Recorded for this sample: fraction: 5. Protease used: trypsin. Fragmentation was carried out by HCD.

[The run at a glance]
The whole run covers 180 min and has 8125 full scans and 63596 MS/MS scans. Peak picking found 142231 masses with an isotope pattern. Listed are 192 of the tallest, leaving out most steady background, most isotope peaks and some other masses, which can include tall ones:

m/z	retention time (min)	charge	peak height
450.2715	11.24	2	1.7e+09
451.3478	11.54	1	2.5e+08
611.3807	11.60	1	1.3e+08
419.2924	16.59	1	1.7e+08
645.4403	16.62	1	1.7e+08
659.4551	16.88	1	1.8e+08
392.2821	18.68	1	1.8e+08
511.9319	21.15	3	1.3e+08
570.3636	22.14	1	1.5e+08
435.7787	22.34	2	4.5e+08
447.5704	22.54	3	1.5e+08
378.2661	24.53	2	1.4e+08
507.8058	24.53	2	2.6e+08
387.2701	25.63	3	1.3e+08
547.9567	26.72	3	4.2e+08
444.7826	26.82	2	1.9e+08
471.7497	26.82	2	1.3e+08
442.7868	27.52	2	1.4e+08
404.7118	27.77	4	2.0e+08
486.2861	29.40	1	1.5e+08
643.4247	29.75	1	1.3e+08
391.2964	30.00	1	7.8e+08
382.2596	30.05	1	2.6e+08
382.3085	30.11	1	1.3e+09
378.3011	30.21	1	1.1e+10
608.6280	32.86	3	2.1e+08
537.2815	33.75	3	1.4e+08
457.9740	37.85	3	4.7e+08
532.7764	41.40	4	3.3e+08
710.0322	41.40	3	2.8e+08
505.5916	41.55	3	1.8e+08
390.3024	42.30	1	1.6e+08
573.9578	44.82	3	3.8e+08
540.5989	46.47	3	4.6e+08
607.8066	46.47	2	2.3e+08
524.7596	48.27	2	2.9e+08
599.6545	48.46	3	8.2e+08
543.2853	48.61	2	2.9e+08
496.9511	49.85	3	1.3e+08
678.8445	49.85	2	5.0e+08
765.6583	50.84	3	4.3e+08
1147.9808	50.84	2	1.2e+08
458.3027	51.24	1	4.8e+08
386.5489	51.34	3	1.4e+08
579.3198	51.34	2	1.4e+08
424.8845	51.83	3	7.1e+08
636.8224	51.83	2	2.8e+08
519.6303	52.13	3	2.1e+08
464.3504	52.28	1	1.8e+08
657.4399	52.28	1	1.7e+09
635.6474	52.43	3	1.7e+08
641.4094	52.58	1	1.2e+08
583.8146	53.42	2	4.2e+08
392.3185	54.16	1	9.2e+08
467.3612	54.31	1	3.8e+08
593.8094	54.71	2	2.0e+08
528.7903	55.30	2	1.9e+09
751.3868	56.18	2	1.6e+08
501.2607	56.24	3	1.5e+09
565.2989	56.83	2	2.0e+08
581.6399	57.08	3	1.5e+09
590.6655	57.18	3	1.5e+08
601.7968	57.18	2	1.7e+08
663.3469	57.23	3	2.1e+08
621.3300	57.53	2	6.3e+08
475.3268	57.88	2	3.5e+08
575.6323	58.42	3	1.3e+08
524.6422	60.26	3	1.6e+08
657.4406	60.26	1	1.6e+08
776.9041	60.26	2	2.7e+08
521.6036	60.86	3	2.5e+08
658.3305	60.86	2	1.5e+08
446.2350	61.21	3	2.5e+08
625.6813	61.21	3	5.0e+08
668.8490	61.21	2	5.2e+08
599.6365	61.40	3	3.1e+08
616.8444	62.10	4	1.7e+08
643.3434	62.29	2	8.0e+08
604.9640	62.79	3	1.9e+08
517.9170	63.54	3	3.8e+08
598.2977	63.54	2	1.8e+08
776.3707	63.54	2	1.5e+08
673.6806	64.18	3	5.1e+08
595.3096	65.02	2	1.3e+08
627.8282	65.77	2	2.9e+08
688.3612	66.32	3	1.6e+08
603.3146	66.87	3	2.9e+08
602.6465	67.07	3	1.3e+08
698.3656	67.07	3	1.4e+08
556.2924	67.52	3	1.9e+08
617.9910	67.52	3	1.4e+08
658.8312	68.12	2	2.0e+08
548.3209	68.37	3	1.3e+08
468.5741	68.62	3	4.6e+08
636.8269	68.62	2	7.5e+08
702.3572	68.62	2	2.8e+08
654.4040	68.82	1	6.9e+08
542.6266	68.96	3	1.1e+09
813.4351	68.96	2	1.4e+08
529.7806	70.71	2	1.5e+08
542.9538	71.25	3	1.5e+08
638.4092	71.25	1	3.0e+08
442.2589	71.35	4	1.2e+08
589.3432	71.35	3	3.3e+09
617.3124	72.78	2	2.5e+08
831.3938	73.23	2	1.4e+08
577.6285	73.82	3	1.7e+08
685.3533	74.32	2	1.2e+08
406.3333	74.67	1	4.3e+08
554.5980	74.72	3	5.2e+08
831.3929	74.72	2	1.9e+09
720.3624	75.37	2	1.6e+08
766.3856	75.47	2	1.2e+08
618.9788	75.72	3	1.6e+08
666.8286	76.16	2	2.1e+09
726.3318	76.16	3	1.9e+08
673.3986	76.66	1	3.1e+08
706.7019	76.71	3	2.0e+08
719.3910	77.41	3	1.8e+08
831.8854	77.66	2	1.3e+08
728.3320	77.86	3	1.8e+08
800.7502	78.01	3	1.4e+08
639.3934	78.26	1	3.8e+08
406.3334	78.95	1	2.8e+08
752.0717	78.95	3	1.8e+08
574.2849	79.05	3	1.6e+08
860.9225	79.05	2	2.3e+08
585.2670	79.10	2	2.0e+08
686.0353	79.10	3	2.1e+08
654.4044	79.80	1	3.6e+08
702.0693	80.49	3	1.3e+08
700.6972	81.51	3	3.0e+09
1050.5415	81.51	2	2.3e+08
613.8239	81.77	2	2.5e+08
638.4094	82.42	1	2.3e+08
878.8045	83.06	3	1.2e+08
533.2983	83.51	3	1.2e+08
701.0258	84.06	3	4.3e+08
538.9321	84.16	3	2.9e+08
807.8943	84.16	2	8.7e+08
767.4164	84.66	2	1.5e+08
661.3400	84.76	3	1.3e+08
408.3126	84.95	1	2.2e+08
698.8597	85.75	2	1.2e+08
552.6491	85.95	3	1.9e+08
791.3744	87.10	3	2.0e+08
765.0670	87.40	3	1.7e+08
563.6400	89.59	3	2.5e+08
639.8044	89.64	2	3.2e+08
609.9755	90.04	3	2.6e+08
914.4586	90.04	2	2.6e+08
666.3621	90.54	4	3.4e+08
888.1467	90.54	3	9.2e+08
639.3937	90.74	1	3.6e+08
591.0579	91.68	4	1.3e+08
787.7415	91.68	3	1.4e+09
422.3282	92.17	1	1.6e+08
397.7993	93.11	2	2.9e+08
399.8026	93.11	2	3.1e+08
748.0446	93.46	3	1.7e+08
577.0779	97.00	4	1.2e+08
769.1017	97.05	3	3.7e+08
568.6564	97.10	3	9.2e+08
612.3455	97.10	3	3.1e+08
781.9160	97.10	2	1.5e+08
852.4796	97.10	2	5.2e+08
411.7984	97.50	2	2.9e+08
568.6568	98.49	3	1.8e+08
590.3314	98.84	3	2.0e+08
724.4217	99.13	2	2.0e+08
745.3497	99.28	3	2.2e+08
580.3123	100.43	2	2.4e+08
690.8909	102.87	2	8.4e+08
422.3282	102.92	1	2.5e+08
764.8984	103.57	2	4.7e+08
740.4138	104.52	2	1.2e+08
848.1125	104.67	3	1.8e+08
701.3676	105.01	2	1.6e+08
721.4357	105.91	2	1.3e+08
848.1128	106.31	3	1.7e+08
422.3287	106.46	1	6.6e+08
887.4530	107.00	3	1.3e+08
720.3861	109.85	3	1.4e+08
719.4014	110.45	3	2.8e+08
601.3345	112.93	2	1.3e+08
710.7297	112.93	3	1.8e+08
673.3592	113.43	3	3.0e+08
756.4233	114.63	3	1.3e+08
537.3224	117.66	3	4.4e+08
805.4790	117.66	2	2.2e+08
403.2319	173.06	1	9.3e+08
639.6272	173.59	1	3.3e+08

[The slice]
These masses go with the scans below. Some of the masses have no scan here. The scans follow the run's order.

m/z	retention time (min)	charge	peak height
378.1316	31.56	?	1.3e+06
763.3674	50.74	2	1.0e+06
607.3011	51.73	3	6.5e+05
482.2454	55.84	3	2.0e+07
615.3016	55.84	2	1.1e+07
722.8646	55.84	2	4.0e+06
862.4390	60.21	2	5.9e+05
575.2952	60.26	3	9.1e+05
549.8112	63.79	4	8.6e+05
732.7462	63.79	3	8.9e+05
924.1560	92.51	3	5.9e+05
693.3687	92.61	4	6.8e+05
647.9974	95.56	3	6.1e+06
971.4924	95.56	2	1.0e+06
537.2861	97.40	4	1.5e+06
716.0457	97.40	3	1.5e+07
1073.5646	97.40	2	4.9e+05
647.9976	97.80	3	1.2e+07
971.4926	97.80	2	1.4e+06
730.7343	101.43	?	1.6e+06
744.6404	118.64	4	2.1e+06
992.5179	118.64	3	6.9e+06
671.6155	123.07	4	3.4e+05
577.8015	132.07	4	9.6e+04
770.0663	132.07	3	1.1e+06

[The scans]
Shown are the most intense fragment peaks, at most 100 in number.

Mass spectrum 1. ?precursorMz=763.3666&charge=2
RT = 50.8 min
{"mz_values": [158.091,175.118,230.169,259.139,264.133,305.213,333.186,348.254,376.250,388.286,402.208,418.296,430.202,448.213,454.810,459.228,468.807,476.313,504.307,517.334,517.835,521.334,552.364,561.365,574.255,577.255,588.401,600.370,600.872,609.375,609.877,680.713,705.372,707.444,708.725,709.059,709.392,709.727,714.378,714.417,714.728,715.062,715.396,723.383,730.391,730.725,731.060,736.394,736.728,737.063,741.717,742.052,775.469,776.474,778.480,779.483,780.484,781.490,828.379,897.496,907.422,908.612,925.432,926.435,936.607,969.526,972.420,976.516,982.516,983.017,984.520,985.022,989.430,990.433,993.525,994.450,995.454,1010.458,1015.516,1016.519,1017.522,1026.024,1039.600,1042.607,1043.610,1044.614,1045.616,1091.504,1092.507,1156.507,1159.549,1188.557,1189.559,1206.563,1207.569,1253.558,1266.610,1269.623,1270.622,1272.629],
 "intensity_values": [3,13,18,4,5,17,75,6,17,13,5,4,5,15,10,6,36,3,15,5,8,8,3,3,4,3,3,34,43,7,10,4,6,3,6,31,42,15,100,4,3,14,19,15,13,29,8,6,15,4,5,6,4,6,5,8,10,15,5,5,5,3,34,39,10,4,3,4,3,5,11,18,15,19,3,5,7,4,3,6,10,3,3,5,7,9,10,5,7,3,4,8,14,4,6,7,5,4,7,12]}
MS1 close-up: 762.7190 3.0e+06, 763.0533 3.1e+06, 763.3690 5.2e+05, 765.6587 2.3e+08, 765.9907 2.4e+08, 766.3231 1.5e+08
Potential peptides: {"(tmtpro)-LGIHEDS(ph)TNR": "very low, 30%", "(tmtpro)-LGIHEDST(ph)NR": "very low, 5%", "something unlisted": "medium, 65%"}
Matched peaks for the first candidate:
175.118: y1+
418.296: b1+
588.401: b3+
969.526: b6+
158.091: y1-NH3+
459.228: y4-H3PO4+
574.255: y5-H3PO4+
1010.458: y9-H3PO4+
707.444: b4-H2O+
714.378: p-H3PO4++
305.213: cleaved tag

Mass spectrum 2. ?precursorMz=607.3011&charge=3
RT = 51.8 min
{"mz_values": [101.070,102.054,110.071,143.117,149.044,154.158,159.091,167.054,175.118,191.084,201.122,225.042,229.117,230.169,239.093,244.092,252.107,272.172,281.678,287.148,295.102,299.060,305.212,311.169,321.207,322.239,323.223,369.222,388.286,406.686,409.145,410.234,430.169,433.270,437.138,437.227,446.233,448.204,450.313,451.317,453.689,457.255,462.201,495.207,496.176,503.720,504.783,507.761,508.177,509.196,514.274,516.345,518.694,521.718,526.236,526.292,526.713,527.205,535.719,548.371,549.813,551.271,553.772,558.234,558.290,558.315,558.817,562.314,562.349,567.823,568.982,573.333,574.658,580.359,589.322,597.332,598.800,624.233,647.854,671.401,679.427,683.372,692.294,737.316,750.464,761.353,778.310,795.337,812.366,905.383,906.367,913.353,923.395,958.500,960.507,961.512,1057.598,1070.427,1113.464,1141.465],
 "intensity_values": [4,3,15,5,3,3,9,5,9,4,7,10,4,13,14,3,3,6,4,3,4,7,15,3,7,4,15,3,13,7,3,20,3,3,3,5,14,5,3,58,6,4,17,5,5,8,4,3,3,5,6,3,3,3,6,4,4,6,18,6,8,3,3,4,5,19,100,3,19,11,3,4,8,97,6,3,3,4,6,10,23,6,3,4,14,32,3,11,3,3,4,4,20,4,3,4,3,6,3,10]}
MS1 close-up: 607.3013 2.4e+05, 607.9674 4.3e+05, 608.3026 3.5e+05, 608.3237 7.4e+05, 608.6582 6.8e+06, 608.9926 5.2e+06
Potential peptides: {"WLHNEDQM(ox)AVEK(tmtpro)": "high, 99%"}
Matched peaks:
451.317: y1+
580.359: y2+
679.427: y3+
750.464: y4+
437.227: b3+
551.271: b4+
795.337: b6+
923.395: b7+
462.201: b7++
1070.427: b8+
535.719: b8++
1141.465: b9+
562.349: y2-H2O+
281.678: y2-H2O++
778.310: b6-NH3+
905.383: b7-H2O+
906.367: b7-NH3+
453.689: b7-NH3++
526.713: b8-H2O++
527.205: b8-NH3++
272.172: a2+
1113.464: a9+
496.176: int. HNED
101.070: immonium Q
102.054: immonium E
110.071: immonium H
159.091: immonium W
305.212: cleaved tag

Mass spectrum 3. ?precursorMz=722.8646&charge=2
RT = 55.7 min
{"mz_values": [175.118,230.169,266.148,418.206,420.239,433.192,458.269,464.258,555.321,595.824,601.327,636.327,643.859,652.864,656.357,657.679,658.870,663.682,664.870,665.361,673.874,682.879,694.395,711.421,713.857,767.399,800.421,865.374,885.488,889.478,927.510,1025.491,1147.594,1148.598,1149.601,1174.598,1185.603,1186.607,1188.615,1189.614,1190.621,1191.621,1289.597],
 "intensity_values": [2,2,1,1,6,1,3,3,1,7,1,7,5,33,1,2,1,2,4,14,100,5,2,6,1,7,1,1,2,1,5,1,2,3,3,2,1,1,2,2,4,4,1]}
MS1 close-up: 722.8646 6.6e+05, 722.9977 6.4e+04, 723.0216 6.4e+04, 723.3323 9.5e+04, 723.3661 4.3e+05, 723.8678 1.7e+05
Potential peptides: {"(tmtpro)-DFS(ph)PRPVSR": "fairly high, 95%"}
Matched peaks:
175.118: y1+
458.269: y4+
711.421: y6+
1025.491: y8+
420.239: b1+
694.395: y6-NH3+
927.510: y8-H3PO4+
464.258: y8-H3PO4++
636.327: b3-H3PO4+
889.478: b5-H3PO4+
673.874: p-H3PO4++
713.857: p-H2O++

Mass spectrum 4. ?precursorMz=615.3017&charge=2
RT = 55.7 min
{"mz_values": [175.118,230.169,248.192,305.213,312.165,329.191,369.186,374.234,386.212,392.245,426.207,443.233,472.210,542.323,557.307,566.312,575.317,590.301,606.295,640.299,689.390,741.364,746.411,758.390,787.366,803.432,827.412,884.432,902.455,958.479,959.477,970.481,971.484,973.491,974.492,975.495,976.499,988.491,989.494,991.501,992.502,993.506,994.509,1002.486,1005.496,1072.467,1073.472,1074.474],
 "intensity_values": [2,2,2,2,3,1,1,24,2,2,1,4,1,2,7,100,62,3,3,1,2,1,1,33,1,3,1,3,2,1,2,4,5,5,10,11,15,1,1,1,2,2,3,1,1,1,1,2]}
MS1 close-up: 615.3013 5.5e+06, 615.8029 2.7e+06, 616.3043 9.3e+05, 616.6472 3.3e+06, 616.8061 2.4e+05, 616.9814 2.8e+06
Potential peptides: {"(tmtpro)-S(ph)PAFGGPGR": "fairly high, 90%"}
Matched peaks:
175.118: y1+
329.191: y3+
386.212: y4+
443.233: y5+
590.301: y6+
758.390: y8+
472.210: b1+
640.299: b3+
787.366: b4+
312.165: y3-NH3+
369.186: y4-NH3+
426.207: y5-NH3+
741.364: y8-NH3+
542.323: b3-H3PO4+
689.390: b4-H3PO4+
746.411: b5-H3PO4+
803.432: b6-H3PO4+
566.312: p-H3PO4++
606.295: p-H2O++
305.213: cleaved tag

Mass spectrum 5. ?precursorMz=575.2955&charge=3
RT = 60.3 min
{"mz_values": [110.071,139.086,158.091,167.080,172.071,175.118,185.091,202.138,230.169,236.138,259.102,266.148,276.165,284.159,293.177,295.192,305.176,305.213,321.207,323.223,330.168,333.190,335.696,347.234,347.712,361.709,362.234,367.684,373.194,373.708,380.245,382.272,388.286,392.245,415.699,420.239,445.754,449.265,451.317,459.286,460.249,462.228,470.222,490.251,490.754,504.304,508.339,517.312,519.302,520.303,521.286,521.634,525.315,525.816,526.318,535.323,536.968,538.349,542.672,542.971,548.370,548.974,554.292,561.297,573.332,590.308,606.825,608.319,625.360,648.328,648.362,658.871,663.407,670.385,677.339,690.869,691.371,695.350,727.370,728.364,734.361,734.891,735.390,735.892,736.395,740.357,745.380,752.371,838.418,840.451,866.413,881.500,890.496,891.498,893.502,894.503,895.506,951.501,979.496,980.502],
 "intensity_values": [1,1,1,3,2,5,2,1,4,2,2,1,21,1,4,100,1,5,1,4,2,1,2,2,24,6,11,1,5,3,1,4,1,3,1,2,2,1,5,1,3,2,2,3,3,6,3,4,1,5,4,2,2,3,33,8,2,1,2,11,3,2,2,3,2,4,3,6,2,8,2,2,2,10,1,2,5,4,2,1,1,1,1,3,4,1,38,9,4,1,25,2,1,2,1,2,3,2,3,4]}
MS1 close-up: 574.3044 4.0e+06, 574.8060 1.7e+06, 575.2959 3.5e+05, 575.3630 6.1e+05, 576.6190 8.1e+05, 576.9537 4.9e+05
Potential peptides: {"(tmtpro)-SESSGNLPSVADTR": "high, 99%"}
Matched peaks:
175.118: y1+
276.165: y2+
462.228: y4+
561.297: y5+
648.328: y6+
745.380: y7+
373.194: y7++
392.245: b1+
521.286: b2+
608.319: b3+
695.350: b4+
752.371: b5+
866.413: b6+
979.496: b7+
158.091: y1-NH3+
727.370: y7-H2O+
840.451: y8-H2O+
590.308: b3-H2O+
677.339: b4-H2O+
734.361: b5-H2O+
838.418: a6+
951.501: a7+
259.102: int. SGN
266.148: int. PSV-H2O
284.159: int. PSV
470.222: int. PSVAD
305.213: cleaved tag
980.502: b7+ 13C

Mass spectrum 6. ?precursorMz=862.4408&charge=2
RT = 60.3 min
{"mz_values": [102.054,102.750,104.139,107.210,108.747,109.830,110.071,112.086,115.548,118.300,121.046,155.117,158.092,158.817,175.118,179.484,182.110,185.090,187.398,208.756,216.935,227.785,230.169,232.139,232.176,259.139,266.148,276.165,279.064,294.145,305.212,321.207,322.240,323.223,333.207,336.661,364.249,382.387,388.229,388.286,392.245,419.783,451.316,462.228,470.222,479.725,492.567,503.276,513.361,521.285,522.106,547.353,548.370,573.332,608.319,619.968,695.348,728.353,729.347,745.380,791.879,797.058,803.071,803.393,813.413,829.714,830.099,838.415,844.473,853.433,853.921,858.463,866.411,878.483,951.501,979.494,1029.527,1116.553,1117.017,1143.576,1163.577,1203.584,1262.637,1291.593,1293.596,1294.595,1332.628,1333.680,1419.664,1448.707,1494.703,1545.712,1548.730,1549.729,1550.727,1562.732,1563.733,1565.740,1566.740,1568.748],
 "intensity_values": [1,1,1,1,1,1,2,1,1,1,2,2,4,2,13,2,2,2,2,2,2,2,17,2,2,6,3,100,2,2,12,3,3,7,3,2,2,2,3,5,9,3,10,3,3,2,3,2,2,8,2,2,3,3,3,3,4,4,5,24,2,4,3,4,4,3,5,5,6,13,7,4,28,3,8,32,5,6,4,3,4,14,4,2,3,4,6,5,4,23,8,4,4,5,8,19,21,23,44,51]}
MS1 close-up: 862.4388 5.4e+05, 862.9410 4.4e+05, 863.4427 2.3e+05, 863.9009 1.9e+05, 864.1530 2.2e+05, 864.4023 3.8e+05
Same neutral mass as scan 5, in a different charge state and at about the same time. Shared peaks include that scan's b3+, b4+, b6+, b7+, y1+, y2+, y4+ and y7+.
Potential peptides: {"(tmtpro)-SESSGNLPSVADTR": "high, 99%"}
Matched peaks:
175.118: y1+
276.165: y2+
462.228: y4+
745.380: y7+
858.463: y8+
1029.527: y10+
1116.553: y11+
1203.584: y12+
1332.628: y13+
392.245: b1+
521.285: b2+
608.319: b3+
695.348: b4+
866.411: b6+
979.494: b7+
1163.577: b9+
1262.637: b10+
1333.680: b11+
1448.707: b12+
158.092: y1-NH3+
259.139: y2-NH3+
728.353: y7-NH3+
503.276: b2-H2O+
364.249: a1+
838.415: a6+
951.501: a7+
853.433: p-H2O++
853.921: p-NH3++
185.090: int. PS
470.222: int. PSVAD
102.054: immonium E
112.086: immonium R-NH3
305.212: cleaved tag

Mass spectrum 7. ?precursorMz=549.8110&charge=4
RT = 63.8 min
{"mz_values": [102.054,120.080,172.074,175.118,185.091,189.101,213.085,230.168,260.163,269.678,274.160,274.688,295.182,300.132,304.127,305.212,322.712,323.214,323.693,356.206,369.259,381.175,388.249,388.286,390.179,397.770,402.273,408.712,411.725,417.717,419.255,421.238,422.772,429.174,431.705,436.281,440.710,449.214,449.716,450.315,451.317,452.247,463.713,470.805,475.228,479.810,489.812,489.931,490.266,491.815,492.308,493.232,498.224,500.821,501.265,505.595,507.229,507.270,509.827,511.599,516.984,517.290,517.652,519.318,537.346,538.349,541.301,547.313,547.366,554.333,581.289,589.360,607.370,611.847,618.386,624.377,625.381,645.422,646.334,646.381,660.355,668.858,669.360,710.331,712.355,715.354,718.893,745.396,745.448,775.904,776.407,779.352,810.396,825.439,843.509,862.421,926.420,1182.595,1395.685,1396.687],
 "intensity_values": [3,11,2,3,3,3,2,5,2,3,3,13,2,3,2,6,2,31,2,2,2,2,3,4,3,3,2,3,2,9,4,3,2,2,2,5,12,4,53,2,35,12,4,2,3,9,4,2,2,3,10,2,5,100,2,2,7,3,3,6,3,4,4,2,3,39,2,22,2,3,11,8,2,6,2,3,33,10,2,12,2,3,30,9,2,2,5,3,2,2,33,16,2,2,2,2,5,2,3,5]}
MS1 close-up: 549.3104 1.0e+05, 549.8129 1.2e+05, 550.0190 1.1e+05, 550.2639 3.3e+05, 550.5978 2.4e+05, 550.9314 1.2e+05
Potential peptides: {"(tmtpro)-K(tmtpro)GPSEDDVDPPK(tmtpro)": "high, 99%"}
Matched peaks:
451.317: y1+
274.688: y2++
645.422: y3+
323.214: y3++
369.259: b1++
397.770: b2++
489.812: b4++
554.333: b5++
611.847: b6++
669.360: b7++
718.893: b8++
776.407: b9++
660.355: b7-H2O++
102.054: immonium E
305.212: cleaved tag

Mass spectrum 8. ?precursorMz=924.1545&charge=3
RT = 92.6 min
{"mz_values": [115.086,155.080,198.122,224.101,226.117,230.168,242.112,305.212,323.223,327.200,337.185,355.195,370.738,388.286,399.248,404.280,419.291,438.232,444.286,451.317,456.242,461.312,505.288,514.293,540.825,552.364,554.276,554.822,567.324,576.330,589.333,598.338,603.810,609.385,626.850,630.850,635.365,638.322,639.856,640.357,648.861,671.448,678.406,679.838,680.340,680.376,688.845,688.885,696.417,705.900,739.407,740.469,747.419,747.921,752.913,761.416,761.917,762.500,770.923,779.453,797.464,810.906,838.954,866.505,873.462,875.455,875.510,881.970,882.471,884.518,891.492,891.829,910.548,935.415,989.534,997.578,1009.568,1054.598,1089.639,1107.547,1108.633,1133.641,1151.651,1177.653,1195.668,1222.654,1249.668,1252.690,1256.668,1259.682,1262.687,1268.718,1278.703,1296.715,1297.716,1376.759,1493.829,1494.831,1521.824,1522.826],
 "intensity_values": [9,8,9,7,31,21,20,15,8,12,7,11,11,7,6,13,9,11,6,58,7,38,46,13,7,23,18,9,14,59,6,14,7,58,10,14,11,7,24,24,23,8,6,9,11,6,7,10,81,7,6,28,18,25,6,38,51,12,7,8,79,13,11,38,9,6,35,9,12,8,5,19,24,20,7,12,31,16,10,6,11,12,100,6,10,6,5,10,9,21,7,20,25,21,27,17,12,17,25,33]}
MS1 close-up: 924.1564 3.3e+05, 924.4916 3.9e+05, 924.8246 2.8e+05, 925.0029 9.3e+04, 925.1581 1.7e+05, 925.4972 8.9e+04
Potential peptides: {"(tmtpro)-RPLS(ph)GPDVSTPQPGSLTSGTK(tmtpro)": "high, 99%"}
Matched peaks:
451.317: y1+
552.364: y2+
609.385: y3+
696.417: y4+
797.464: y5+
910.548: y6+
997.578: y7+
1054.598: y8+
1151.651: y9+
576.330: y9++
640.357: y10++
1376.759: y11+
688.885: y11++
739.407: y12++
461.312: b1+
671.448: b3+
1107.547: b7+
554.276: b7++
603.810: b8++
678.406: y4-H2O+
779.453: y5-H2O+
1133.641: y9-H2O+
567.324: y9-H2O++
1262.687: y10-NH3+
680.376: y11-NH3++
740.469: b4-H3PO4+
370.738: b4-H3PO4++
399.248: b5-H3PO4++
1009.568: b7-H3PO4+
505.288: b7-H3PO4++
1108.633: b8-H3PO4+
554.822: b8-H3PO4++
1195.668: b9-H3PO4+
598.338: b9-H3PO4++
638.322: b9-H2O++
1296.715: b10-H3PO4+
648.861: b10-H3PO4++
688.845: b10-H2O++
1521.824: b12-H3PO4+
761.416: b12-H3PO4++
881.970: b15-H3PO4++
891.492: p-H3PO4+++
155.080: int. GP
198.122: int. PQ-CO
224.101: int. PGS-H2O
226.117: int. PQ
242.112: int. PGS
355.195: int. PGSL
456.242: int. PGSLT
305.212: cleaved tag
761.917: b12-H3PO4++ 13C
882.471: b15-H3PO4++ 13C
1297.716: b10-H3PO4+ 13C
1522.826: b12-H3PO4+ 13C

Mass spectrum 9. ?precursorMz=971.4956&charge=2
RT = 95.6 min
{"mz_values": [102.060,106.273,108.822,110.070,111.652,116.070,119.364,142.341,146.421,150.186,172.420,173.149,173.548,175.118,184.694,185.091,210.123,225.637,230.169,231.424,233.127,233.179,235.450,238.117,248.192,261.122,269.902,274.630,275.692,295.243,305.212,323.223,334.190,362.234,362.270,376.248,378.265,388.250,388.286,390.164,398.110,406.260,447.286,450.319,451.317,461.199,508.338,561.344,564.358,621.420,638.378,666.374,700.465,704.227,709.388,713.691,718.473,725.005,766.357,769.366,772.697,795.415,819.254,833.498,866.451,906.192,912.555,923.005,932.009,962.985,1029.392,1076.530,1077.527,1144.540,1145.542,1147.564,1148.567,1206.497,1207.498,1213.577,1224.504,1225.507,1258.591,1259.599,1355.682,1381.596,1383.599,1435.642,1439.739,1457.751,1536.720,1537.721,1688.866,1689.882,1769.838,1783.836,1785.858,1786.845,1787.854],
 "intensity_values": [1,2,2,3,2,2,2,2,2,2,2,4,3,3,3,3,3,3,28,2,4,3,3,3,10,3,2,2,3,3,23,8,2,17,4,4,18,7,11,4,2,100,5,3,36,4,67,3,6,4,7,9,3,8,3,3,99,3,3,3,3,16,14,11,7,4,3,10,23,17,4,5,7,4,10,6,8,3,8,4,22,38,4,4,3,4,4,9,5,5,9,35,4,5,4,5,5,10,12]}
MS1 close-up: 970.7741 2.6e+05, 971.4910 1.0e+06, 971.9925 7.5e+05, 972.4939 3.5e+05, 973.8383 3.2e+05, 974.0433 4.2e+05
Potential peptides: {"(tmtpro)-TPYEAY(ph)DPIGK(tmtpro)": "high, 99%"}
Matched peaks:
451.317: y1+
508.338: y2+
621.420: y3+
718.473: y4+
833.498: y5+
1076.530: y6+
1147.564: y7+
1536.720: y10+
406.260: b1+
666.374: b3+
795.415: b4+
866.451: b5+
1224.504: b7+
700.465: y4-H2O+
1258.591: y8-H2O+
1206.497: b7-H2O+
378.265: a1+
638.378: a3+
962.985: p-NH3++
233.127: int. PY-CO
261.122: int. PY
390.164: int. PYE
461.199: int. PYEA
704.227: int. PYEAY(ph)
819.254: int. PYEAY(ph)D
305.212: cleaved tag
1148.567: y7+ 13C
1259.599: y8-H2O+ 13C

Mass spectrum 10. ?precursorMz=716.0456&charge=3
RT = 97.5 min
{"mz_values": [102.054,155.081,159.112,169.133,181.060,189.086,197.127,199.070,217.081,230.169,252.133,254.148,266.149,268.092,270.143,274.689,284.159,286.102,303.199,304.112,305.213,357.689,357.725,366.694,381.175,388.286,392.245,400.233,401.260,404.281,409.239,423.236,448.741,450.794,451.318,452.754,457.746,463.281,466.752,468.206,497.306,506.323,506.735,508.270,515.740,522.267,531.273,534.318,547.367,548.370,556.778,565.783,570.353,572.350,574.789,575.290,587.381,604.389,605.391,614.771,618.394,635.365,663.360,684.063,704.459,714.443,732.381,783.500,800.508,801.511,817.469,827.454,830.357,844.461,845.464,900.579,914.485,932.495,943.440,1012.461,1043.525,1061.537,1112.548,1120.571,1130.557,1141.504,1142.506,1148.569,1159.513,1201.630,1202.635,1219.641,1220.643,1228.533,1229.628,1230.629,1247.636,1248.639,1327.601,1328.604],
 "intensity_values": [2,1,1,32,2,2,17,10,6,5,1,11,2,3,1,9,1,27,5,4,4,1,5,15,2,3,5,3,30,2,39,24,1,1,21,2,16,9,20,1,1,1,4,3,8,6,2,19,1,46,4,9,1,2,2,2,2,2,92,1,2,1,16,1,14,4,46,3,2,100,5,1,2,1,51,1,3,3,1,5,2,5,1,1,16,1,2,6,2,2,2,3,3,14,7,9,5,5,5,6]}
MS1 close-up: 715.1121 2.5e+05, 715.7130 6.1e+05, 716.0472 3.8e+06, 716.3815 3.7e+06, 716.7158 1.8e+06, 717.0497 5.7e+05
Potential peptides: {"(tmtpro)-SAAES(ph)ISESVPVGPK(tmtpro)": "high, 99%"}
Matched peaks:
451.318: y1+
548.370: y2+
274.689: y2++
605.391: y3+
303.199: y3++
704.459: y4+
801.511: y5+
401.260: y5++
900.579: y6+
450.794: y6++
392.245: b1+
463.281: b2+
534.318: b3+
663.360: b4+
830.357: b5+
943.440: b6+
1159.513: b8+
587.381: y3-H2O+
732.381: b5-H3PO4+
845.464: b6-H3PO4+
932.495: b7-H3PO4+
1012.461: b7-H2O+
1061.537: b8-H3PO4+
1141.504: b8-H2O+
1148.569: b9-H3PO4+
1228.533: b9-H2O+
1247.636: b10-H3PO4+
1327.601: b10-H2O+
506.323: a3+
635.365: a4+
155.081: int. GP
169.133: int. VP-CO
189.086: int. SE-CO
197.127: int. VP
199.070: int. SE-H2O
217.081: int. SE
254.148: int. PVG
266.149: int. SVP-H2O
284.159: int. SVP
286.102: int. SES-H2O
304.112: int. SES
102.054: immonium E
305.213: cleaved tag
1142.506: b8-H2O+ 13C
1248.639: b10-H3PO4+ 13C
1328.604: b10-H2O+ 13C

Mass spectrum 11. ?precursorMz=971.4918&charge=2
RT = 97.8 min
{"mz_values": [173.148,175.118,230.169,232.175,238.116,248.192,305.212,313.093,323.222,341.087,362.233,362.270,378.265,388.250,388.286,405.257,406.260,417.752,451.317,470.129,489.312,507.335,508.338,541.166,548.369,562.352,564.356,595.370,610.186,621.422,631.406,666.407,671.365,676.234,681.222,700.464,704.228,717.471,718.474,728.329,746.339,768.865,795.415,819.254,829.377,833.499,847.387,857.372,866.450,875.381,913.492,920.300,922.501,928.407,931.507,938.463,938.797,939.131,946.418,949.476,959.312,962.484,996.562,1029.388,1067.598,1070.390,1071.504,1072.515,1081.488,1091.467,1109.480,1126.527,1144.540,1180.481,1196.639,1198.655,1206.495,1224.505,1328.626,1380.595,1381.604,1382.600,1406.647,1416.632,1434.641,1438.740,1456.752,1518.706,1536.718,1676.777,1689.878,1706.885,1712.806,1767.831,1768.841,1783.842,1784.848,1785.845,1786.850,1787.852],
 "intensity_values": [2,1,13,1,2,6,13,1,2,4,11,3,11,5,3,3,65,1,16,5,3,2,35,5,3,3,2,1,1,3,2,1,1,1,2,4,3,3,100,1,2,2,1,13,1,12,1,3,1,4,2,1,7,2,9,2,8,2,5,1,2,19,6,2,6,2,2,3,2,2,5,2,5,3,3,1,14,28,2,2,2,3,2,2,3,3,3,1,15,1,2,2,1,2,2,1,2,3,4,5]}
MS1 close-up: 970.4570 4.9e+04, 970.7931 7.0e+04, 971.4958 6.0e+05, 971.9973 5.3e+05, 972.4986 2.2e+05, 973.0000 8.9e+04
The same precursor as scan 9, but 2 min later. A modification may sit on another residue here, which would move the fragments between the two sites. Recurring here: that scan's b1+, b7+, y1+, y2+, y3+, y4+, y5+ and y10+.
Potential peptides: {"(tmtpro)-TPY(ph)EAYDPIGK(tmtpro)": "high, 99%"}
Matched peaks:
451.317: y1+
508.338: y2+
621.422: y3+
718.474: y4+
833.499: y5+
996.562: y6+
1067.598: y7+
1196.639: y8+
1536.718: y10+
768.865: y10++
406.260: b1+
746.339: b3+
875.381: b4+
946.418: b5+
1109.480: b6+
1224.505: b7+
1434.641: b9+
700.464: y4-H2O+
1518.706: y10-H2O+
728.329: b3-H2O+
857.372: b4-H2O+
928.407: b5-H2O+
1091.467: b6-H2O+
1206.495: b7-H2O+
1416.632: b9-H2O+
378.265: a1+
847.387: a4+
1081.488: a6+
1406.647: a9+
922.501: p-H3PO4++
962.484: p-H2O++
313.093: int. PY(ph)-CO
341.087: int. PY(ph)
470.129: int. PY(ph)E
541.166: int. PY(ph)EA
704.228: int. PY(ph)EAY
819.254: int. PY(ph)EAYD
305.212: cleaved tag

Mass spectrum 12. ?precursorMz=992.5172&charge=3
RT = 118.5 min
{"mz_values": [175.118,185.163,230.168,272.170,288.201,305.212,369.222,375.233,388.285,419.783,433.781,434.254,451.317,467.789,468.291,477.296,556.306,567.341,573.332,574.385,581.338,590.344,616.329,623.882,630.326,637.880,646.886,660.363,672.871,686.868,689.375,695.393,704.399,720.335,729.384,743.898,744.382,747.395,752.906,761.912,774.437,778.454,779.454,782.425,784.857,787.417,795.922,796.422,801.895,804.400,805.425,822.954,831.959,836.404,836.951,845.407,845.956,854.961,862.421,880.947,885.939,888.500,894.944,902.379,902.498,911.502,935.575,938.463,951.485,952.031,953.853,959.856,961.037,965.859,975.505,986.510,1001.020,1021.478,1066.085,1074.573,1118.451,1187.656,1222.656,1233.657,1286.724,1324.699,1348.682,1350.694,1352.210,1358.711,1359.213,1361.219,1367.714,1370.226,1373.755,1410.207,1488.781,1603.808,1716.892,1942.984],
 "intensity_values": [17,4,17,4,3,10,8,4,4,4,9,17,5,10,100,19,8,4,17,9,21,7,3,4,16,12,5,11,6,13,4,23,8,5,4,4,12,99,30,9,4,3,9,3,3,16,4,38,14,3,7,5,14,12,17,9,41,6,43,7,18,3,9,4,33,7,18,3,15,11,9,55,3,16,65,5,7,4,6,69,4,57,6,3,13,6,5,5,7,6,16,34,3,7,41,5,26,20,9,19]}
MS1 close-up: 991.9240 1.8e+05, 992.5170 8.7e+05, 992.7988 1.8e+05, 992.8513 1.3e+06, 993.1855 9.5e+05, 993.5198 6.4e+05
Potential peptides: {"(tmtpro)-EK(tmtpro)S(ph)PEIDDSVIVIDSSPTSIR": "high, 99%"}
Matched peaks:
175.118: y1+
288.201: y2+
375.233: y3+
573.332: y5+
660.363: y6+
747.395: y7+
862.421: y8+
975.505: y9+
1074.573: y10+
1187.656: y11+
1286.724: y12+
1373.755: y13+
1488.781: y14+
1603.808: y15+
1716.892: y16+
1942.984: y18+
434.254: b1+
433.781: b2++
630.326: b5++
686.868: b6++
744.382: b7++
801.895: b8++
845.407: b9++
894.944: b10++
951.485: b11++
1001.020: b12++
556.306: y5-NH3+
729.384: y7-H2O+
1222.656: y20-H3PO4++
935.575: b3-H3PO4+
468.291: b3-H3PO4++
581.338: b5-H3PO4++
637.880: b6-H3PO4++
695.393: b7-H3PO4++
752.906: b8-H3PO4++
796.422: b9-H3PO4++
836.404: b9-H2O++
845.956: b10-H3PO4++
885.939: b10-H2O++
902.498: b11-H3PO4++
952.031: b12-H3PO4++
1066.085: b14-H3PO4++
959.856: p-H3PO4+++
986.510: p-H2O+++
305.212: cleaved tag

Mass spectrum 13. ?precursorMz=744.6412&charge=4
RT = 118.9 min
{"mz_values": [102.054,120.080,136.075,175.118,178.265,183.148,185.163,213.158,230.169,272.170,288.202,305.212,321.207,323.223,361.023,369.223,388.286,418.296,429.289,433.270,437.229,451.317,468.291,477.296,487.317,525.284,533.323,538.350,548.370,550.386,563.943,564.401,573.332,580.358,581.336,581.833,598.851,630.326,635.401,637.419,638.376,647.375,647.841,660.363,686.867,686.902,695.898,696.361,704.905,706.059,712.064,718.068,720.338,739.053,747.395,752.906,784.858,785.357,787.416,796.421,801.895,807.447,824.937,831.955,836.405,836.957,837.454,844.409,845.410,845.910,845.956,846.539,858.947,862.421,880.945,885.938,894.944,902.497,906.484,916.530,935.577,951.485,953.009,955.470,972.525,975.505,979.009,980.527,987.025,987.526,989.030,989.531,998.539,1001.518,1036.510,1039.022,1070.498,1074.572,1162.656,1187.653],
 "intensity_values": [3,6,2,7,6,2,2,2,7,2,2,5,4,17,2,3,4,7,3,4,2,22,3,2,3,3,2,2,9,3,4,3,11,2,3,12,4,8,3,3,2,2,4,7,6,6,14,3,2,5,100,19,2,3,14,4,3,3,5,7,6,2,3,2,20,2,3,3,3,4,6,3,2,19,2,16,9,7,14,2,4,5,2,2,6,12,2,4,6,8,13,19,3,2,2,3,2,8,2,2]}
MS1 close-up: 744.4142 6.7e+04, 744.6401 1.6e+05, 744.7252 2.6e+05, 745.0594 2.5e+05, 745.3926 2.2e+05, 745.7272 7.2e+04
The same neutral mass as scan 12, in a different charge state and at about the same time. Recurring here: that scan's y2+, y5+, y6+, y7+, y8+, y9+, y10+ and y11+.
Potential peptides: {"(tmtpro)-EK(tmtpro)S(ph)PEIDDSVIVIDSSPTSIR": "fairly high, 95%"}
Matched peaks:
175.118: y1+
288.202: y2+
573.332: y5+
660.363: y6+
747.395: y7+
862.421: y8+
975.505: y9+
1074.572: y10+
1187.653: y11+
858.947: y16++
630.326: b5++
686.867: b6++
801.895: b8++
845.410: b9++
894.944: b10++
951.485: b11++
844.409: y8-H2O+
935.577: b3-H3PO4+
468.291: b3-H3PO4++
581.336: b5-H3PO4++
752.906: b8-H3PO4++
796.421: b9-H3PO4++
836.405: b9-H2O++
845.956: b10-H3PO4++
885.938: b10-H2O++
902.497: b11-H3PO4++
102.054: immonium E
305.212: cleaved tag
845.910: b9++ 13C

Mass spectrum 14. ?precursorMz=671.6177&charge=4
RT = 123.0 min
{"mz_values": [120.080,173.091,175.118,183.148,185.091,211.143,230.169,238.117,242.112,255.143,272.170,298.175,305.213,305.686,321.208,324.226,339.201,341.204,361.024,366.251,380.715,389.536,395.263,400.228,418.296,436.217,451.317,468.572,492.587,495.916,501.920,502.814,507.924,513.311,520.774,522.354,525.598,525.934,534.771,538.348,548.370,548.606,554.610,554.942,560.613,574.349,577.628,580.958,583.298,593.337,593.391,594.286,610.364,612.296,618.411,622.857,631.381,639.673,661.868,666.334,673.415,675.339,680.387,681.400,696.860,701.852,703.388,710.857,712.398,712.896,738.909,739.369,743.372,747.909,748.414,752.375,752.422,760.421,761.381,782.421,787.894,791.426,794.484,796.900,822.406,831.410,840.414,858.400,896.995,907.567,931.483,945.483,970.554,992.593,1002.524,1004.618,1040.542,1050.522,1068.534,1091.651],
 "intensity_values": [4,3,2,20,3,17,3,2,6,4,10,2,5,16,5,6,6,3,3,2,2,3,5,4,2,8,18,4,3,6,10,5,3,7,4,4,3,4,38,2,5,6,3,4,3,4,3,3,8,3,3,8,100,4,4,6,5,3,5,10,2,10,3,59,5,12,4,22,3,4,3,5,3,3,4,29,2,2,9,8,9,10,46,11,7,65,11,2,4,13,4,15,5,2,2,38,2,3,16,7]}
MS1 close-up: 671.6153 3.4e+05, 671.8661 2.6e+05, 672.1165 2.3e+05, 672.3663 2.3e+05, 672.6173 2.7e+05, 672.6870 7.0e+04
Potential peptides: {"(tmtpro)-TRS(ph)EPLPPSATASPLLAPLQPR": "medium, 70%", "(tmtpro)-T(ph)RSEPLPPSATASPLLAPLQPR": "very low, 25%"}
Matched peaks for the first candidate:
175.118: y1+
272.170: y2+
400.228: y3+
513.311: y4+
610.364: y5+
305.686: y5++
681.400: y6+
341.204: y6++
794.484: y7+
907.567: y8+
1004.618: y9+
502.814: y9++
1091.651: y10+
858.400: b4+
1068.534: b6+
534.771: b6++
583.298: b7++
675.339: b9++
710.857: b10++
761.381: b11++
796.900: b12++
840.414: b13++
945.483: b15++
255.143: y2-NH3+
593.337: y5-NH3+
631.381: b3-H3PO4+
760.421: b4-H3PO4+
380.715: b4-H3PO4++
970.554: b6-H3PO4+
1050.522: b6-H2O+
666.334: b9-H2O++
661.868: b10-H3PO4++
701.852: b10-H2O++
712.398: b11-H3PO4++
752.375: b11-H2O++
747.909: b12-H3PO4++
787.894: b12-H2O++
791.426: b13-H3PO4++
831.410: b13-H2O++
1040.542: a6+
173.091: int. AT
183.148: int. PL-CO
185.091: int. PS
211.143: int. PL
298.175: int. SPL
324.226: int. PLL
339.201: int. PLQ
395.263: int. PLLA
305.213: cleaved tag
712.896: b11-H3PO4++ 13C
748.414: b12-H3PO4++ 13C

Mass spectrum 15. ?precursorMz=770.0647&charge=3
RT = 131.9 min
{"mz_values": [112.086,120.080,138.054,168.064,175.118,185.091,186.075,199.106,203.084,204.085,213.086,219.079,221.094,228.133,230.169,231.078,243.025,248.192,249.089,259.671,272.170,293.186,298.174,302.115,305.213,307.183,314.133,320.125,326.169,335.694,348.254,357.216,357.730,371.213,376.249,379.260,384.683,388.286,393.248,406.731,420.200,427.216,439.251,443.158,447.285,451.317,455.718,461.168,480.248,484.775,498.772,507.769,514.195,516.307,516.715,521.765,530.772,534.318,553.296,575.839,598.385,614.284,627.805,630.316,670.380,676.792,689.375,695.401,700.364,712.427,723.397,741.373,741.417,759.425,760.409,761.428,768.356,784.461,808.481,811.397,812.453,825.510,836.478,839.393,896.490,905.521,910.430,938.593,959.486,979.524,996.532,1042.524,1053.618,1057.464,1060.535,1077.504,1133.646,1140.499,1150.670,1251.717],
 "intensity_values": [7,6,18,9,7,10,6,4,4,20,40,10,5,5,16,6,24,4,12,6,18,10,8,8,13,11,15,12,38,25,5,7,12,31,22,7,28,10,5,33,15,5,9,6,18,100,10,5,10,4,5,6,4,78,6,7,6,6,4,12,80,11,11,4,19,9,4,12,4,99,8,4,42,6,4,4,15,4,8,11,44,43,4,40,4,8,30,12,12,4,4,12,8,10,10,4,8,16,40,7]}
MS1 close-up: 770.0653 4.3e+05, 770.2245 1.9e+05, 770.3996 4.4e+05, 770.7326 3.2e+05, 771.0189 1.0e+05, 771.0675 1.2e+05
Potential peptides: {"(tmtpro)-AAS(ph)PGAAM(ox)TPDLLNFK(tmtpro)": "high, 99%"}
Matched peaks:
451.317: y1+
598.385: y2+
712.427: y3+
825.510: y4+
938.593: y5+
1053.618: y6+
1150.670: y7+
575.839: y7++
1251.717: y8+
376.249: b1+
447.285: b2+
614.284: b3+
768.356: b5+
839.393: b6+
910.430: b7+
1057.464: b8+
695.401: y3-NH3+
808.481: y4-NH3+
1133.646: y7-NH3+
516.307: b3-H3PO4+
670.380: b5-H3PO4+
741.417: b6-H3PO4+
812.453: b7-H3PO4+
959.486: b8-H3PO4+
1060.535: b9-H3PO4+
1140.499: b9-H2O+
348.254: a1+
811.397: a6+
185.091: int. PD-CO
199.106: int. TP
213.086: int. PD
219.079: int. AM(ox)
221.094: int. M(ox)T-CO
228.133: int. LN
231.078: int. M(ox)T-H2O
249.089: int. M(ox)T
302.115: int. AM(ox)T-H2O
314.133: int. TPD
320.125: int. AM(ox)T
326.169: int. PDL
427.216: int. TPDL
439.251: int. PDLL
461.168: int. M(ox)TPD
553.296: int. PDLLN
700.364: int. PDLLNF
120.080: immonium F
305.213: cleaved tag

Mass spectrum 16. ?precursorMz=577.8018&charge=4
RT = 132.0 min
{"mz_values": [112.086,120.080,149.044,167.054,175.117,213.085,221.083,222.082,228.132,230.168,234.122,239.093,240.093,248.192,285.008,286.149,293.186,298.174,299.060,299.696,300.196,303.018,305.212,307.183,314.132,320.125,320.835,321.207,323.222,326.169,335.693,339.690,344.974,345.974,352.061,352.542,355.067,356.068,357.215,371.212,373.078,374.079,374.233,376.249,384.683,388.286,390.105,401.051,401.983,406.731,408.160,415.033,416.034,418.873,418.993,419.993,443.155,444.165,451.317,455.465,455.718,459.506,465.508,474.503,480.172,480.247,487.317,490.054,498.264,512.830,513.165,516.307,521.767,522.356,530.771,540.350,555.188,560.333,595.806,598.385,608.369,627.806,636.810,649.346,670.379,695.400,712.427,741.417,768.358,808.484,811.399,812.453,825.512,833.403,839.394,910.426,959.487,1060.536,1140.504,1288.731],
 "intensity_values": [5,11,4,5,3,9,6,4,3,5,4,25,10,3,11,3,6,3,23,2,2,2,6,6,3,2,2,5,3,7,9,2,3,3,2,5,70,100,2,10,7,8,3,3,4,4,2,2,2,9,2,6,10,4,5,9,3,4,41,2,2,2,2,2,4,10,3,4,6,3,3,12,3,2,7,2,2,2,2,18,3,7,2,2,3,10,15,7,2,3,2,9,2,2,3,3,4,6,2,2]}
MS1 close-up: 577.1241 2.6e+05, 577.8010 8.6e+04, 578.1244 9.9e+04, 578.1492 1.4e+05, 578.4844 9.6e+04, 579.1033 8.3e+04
The same neutral mass as scan 15, in a different charge state and at about the same time. Recurring here: scan 15's b1+, b5+, b6+, b7+, y1+, y2+, y3+ and y4+.
Potential peptides: {"(tmtpro)-AAS(ph)PGAAM(ox)TPDLLNFK(tmtpro)": "fairly high, 95%"}
Matched peaks:
451.317: y1+
598.385: y2+
299.696: y2++
712.427: y3+
825.512: y4+
376.249: b1+
768.358: b5+
839.394: b6+
910.426: b7+
695.400: y3-NH3+
808.484: y4-NH3+
516.307: b3-H3PO4+
670.379: b5-H3PO4+
741.417: b6-H3PO4+
812.453: b7-H3PO4+
959.487: b8-H3PO4+
1060.536: b9-H3PO4+
1140.504: b9-H2O+
811.399: a6+
314.132: int. TPD
320.125: int. AM(ox)T
326.169: int. PDL
120.080: immonium F
305.212: cleaved tag

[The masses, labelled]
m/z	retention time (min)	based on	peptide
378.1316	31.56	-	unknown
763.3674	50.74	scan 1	(tmtpro)-LGIHEDS(ph)TNR (only a guess)
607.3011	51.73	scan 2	WLHNEDQM(ox)AVEK(tmtpro)
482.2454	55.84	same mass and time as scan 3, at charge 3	(tmtpro)-DFS(ph)PRPVSR
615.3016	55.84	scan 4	(tmtpro)-S(ph)PAFGGPGR
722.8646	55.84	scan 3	(tmtpro)-DFS(ph)PRPVSR
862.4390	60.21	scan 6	(tmtpro)-SESSGNLPSVADTR
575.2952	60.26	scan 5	(tmtpro)-SESSGNLPSVADTR
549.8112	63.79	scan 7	(tmtpro)-K(tmtpro)GPSEDDVDPPK(tmtpro)
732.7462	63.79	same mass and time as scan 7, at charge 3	(tmtpro)-K(tmtpro)GPSEDDVDPPK(tmtpro)
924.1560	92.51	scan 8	(tmtpro)-RPLS(ph)GPDVSTPQPGSLTSGTK(tmtpro)
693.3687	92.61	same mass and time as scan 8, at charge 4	(tmtpro)-RPLS(ph)GPDVSTPQPGSLTSGTK(tmtpro)
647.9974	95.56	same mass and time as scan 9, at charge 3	(tmtpro)-TPYEAY(ph)DPIGK(tmtpro)
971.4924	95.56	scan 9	(tmtpro)-TPYEAY(ph)DPIGK(tmtpro)
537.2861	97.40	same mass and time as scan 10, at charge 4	(tmtpro)-SAAES(ph)ISESVPVGPK(tmtpro)
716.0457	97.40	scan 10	(tmtpro)-SAAES(ph)ISESVPVGPK(tmtpro)
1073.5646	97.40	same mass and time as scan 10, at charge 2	(tmtpro)-SAAES(ph)ISESVPVGPK(tmtpro)
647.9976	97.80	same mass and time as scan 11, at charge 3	(tmtpro)-TPY(ph)EAYDPIGK(tmtpro)
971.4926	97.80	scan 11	(tmtpro)-TPY(ph)EAYDPIGK(tmtpro)
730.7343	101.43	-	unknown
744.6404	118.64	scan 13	(tmtpro)-EK(tmtpro)S(ph)PEIDDSVIVIDSSPTSIR
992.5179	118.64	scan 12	(tmtpro)-EK(tmtpro)S(ph)PEIDDSVIVIDSSPTSIR
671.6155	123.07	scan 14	(tmtpro)-TRS(ph)EPLPPSATASPLLAPLQPR (site uncertain)
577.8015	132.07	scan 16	(tmtpro)-AAS(ph)PGAAM(ox)TPDLLNFK(tmtpro)
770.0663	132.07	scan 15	(tmtpro)-AAS(ph)PGAAM(ox)TPDLLNFK(tmtpro)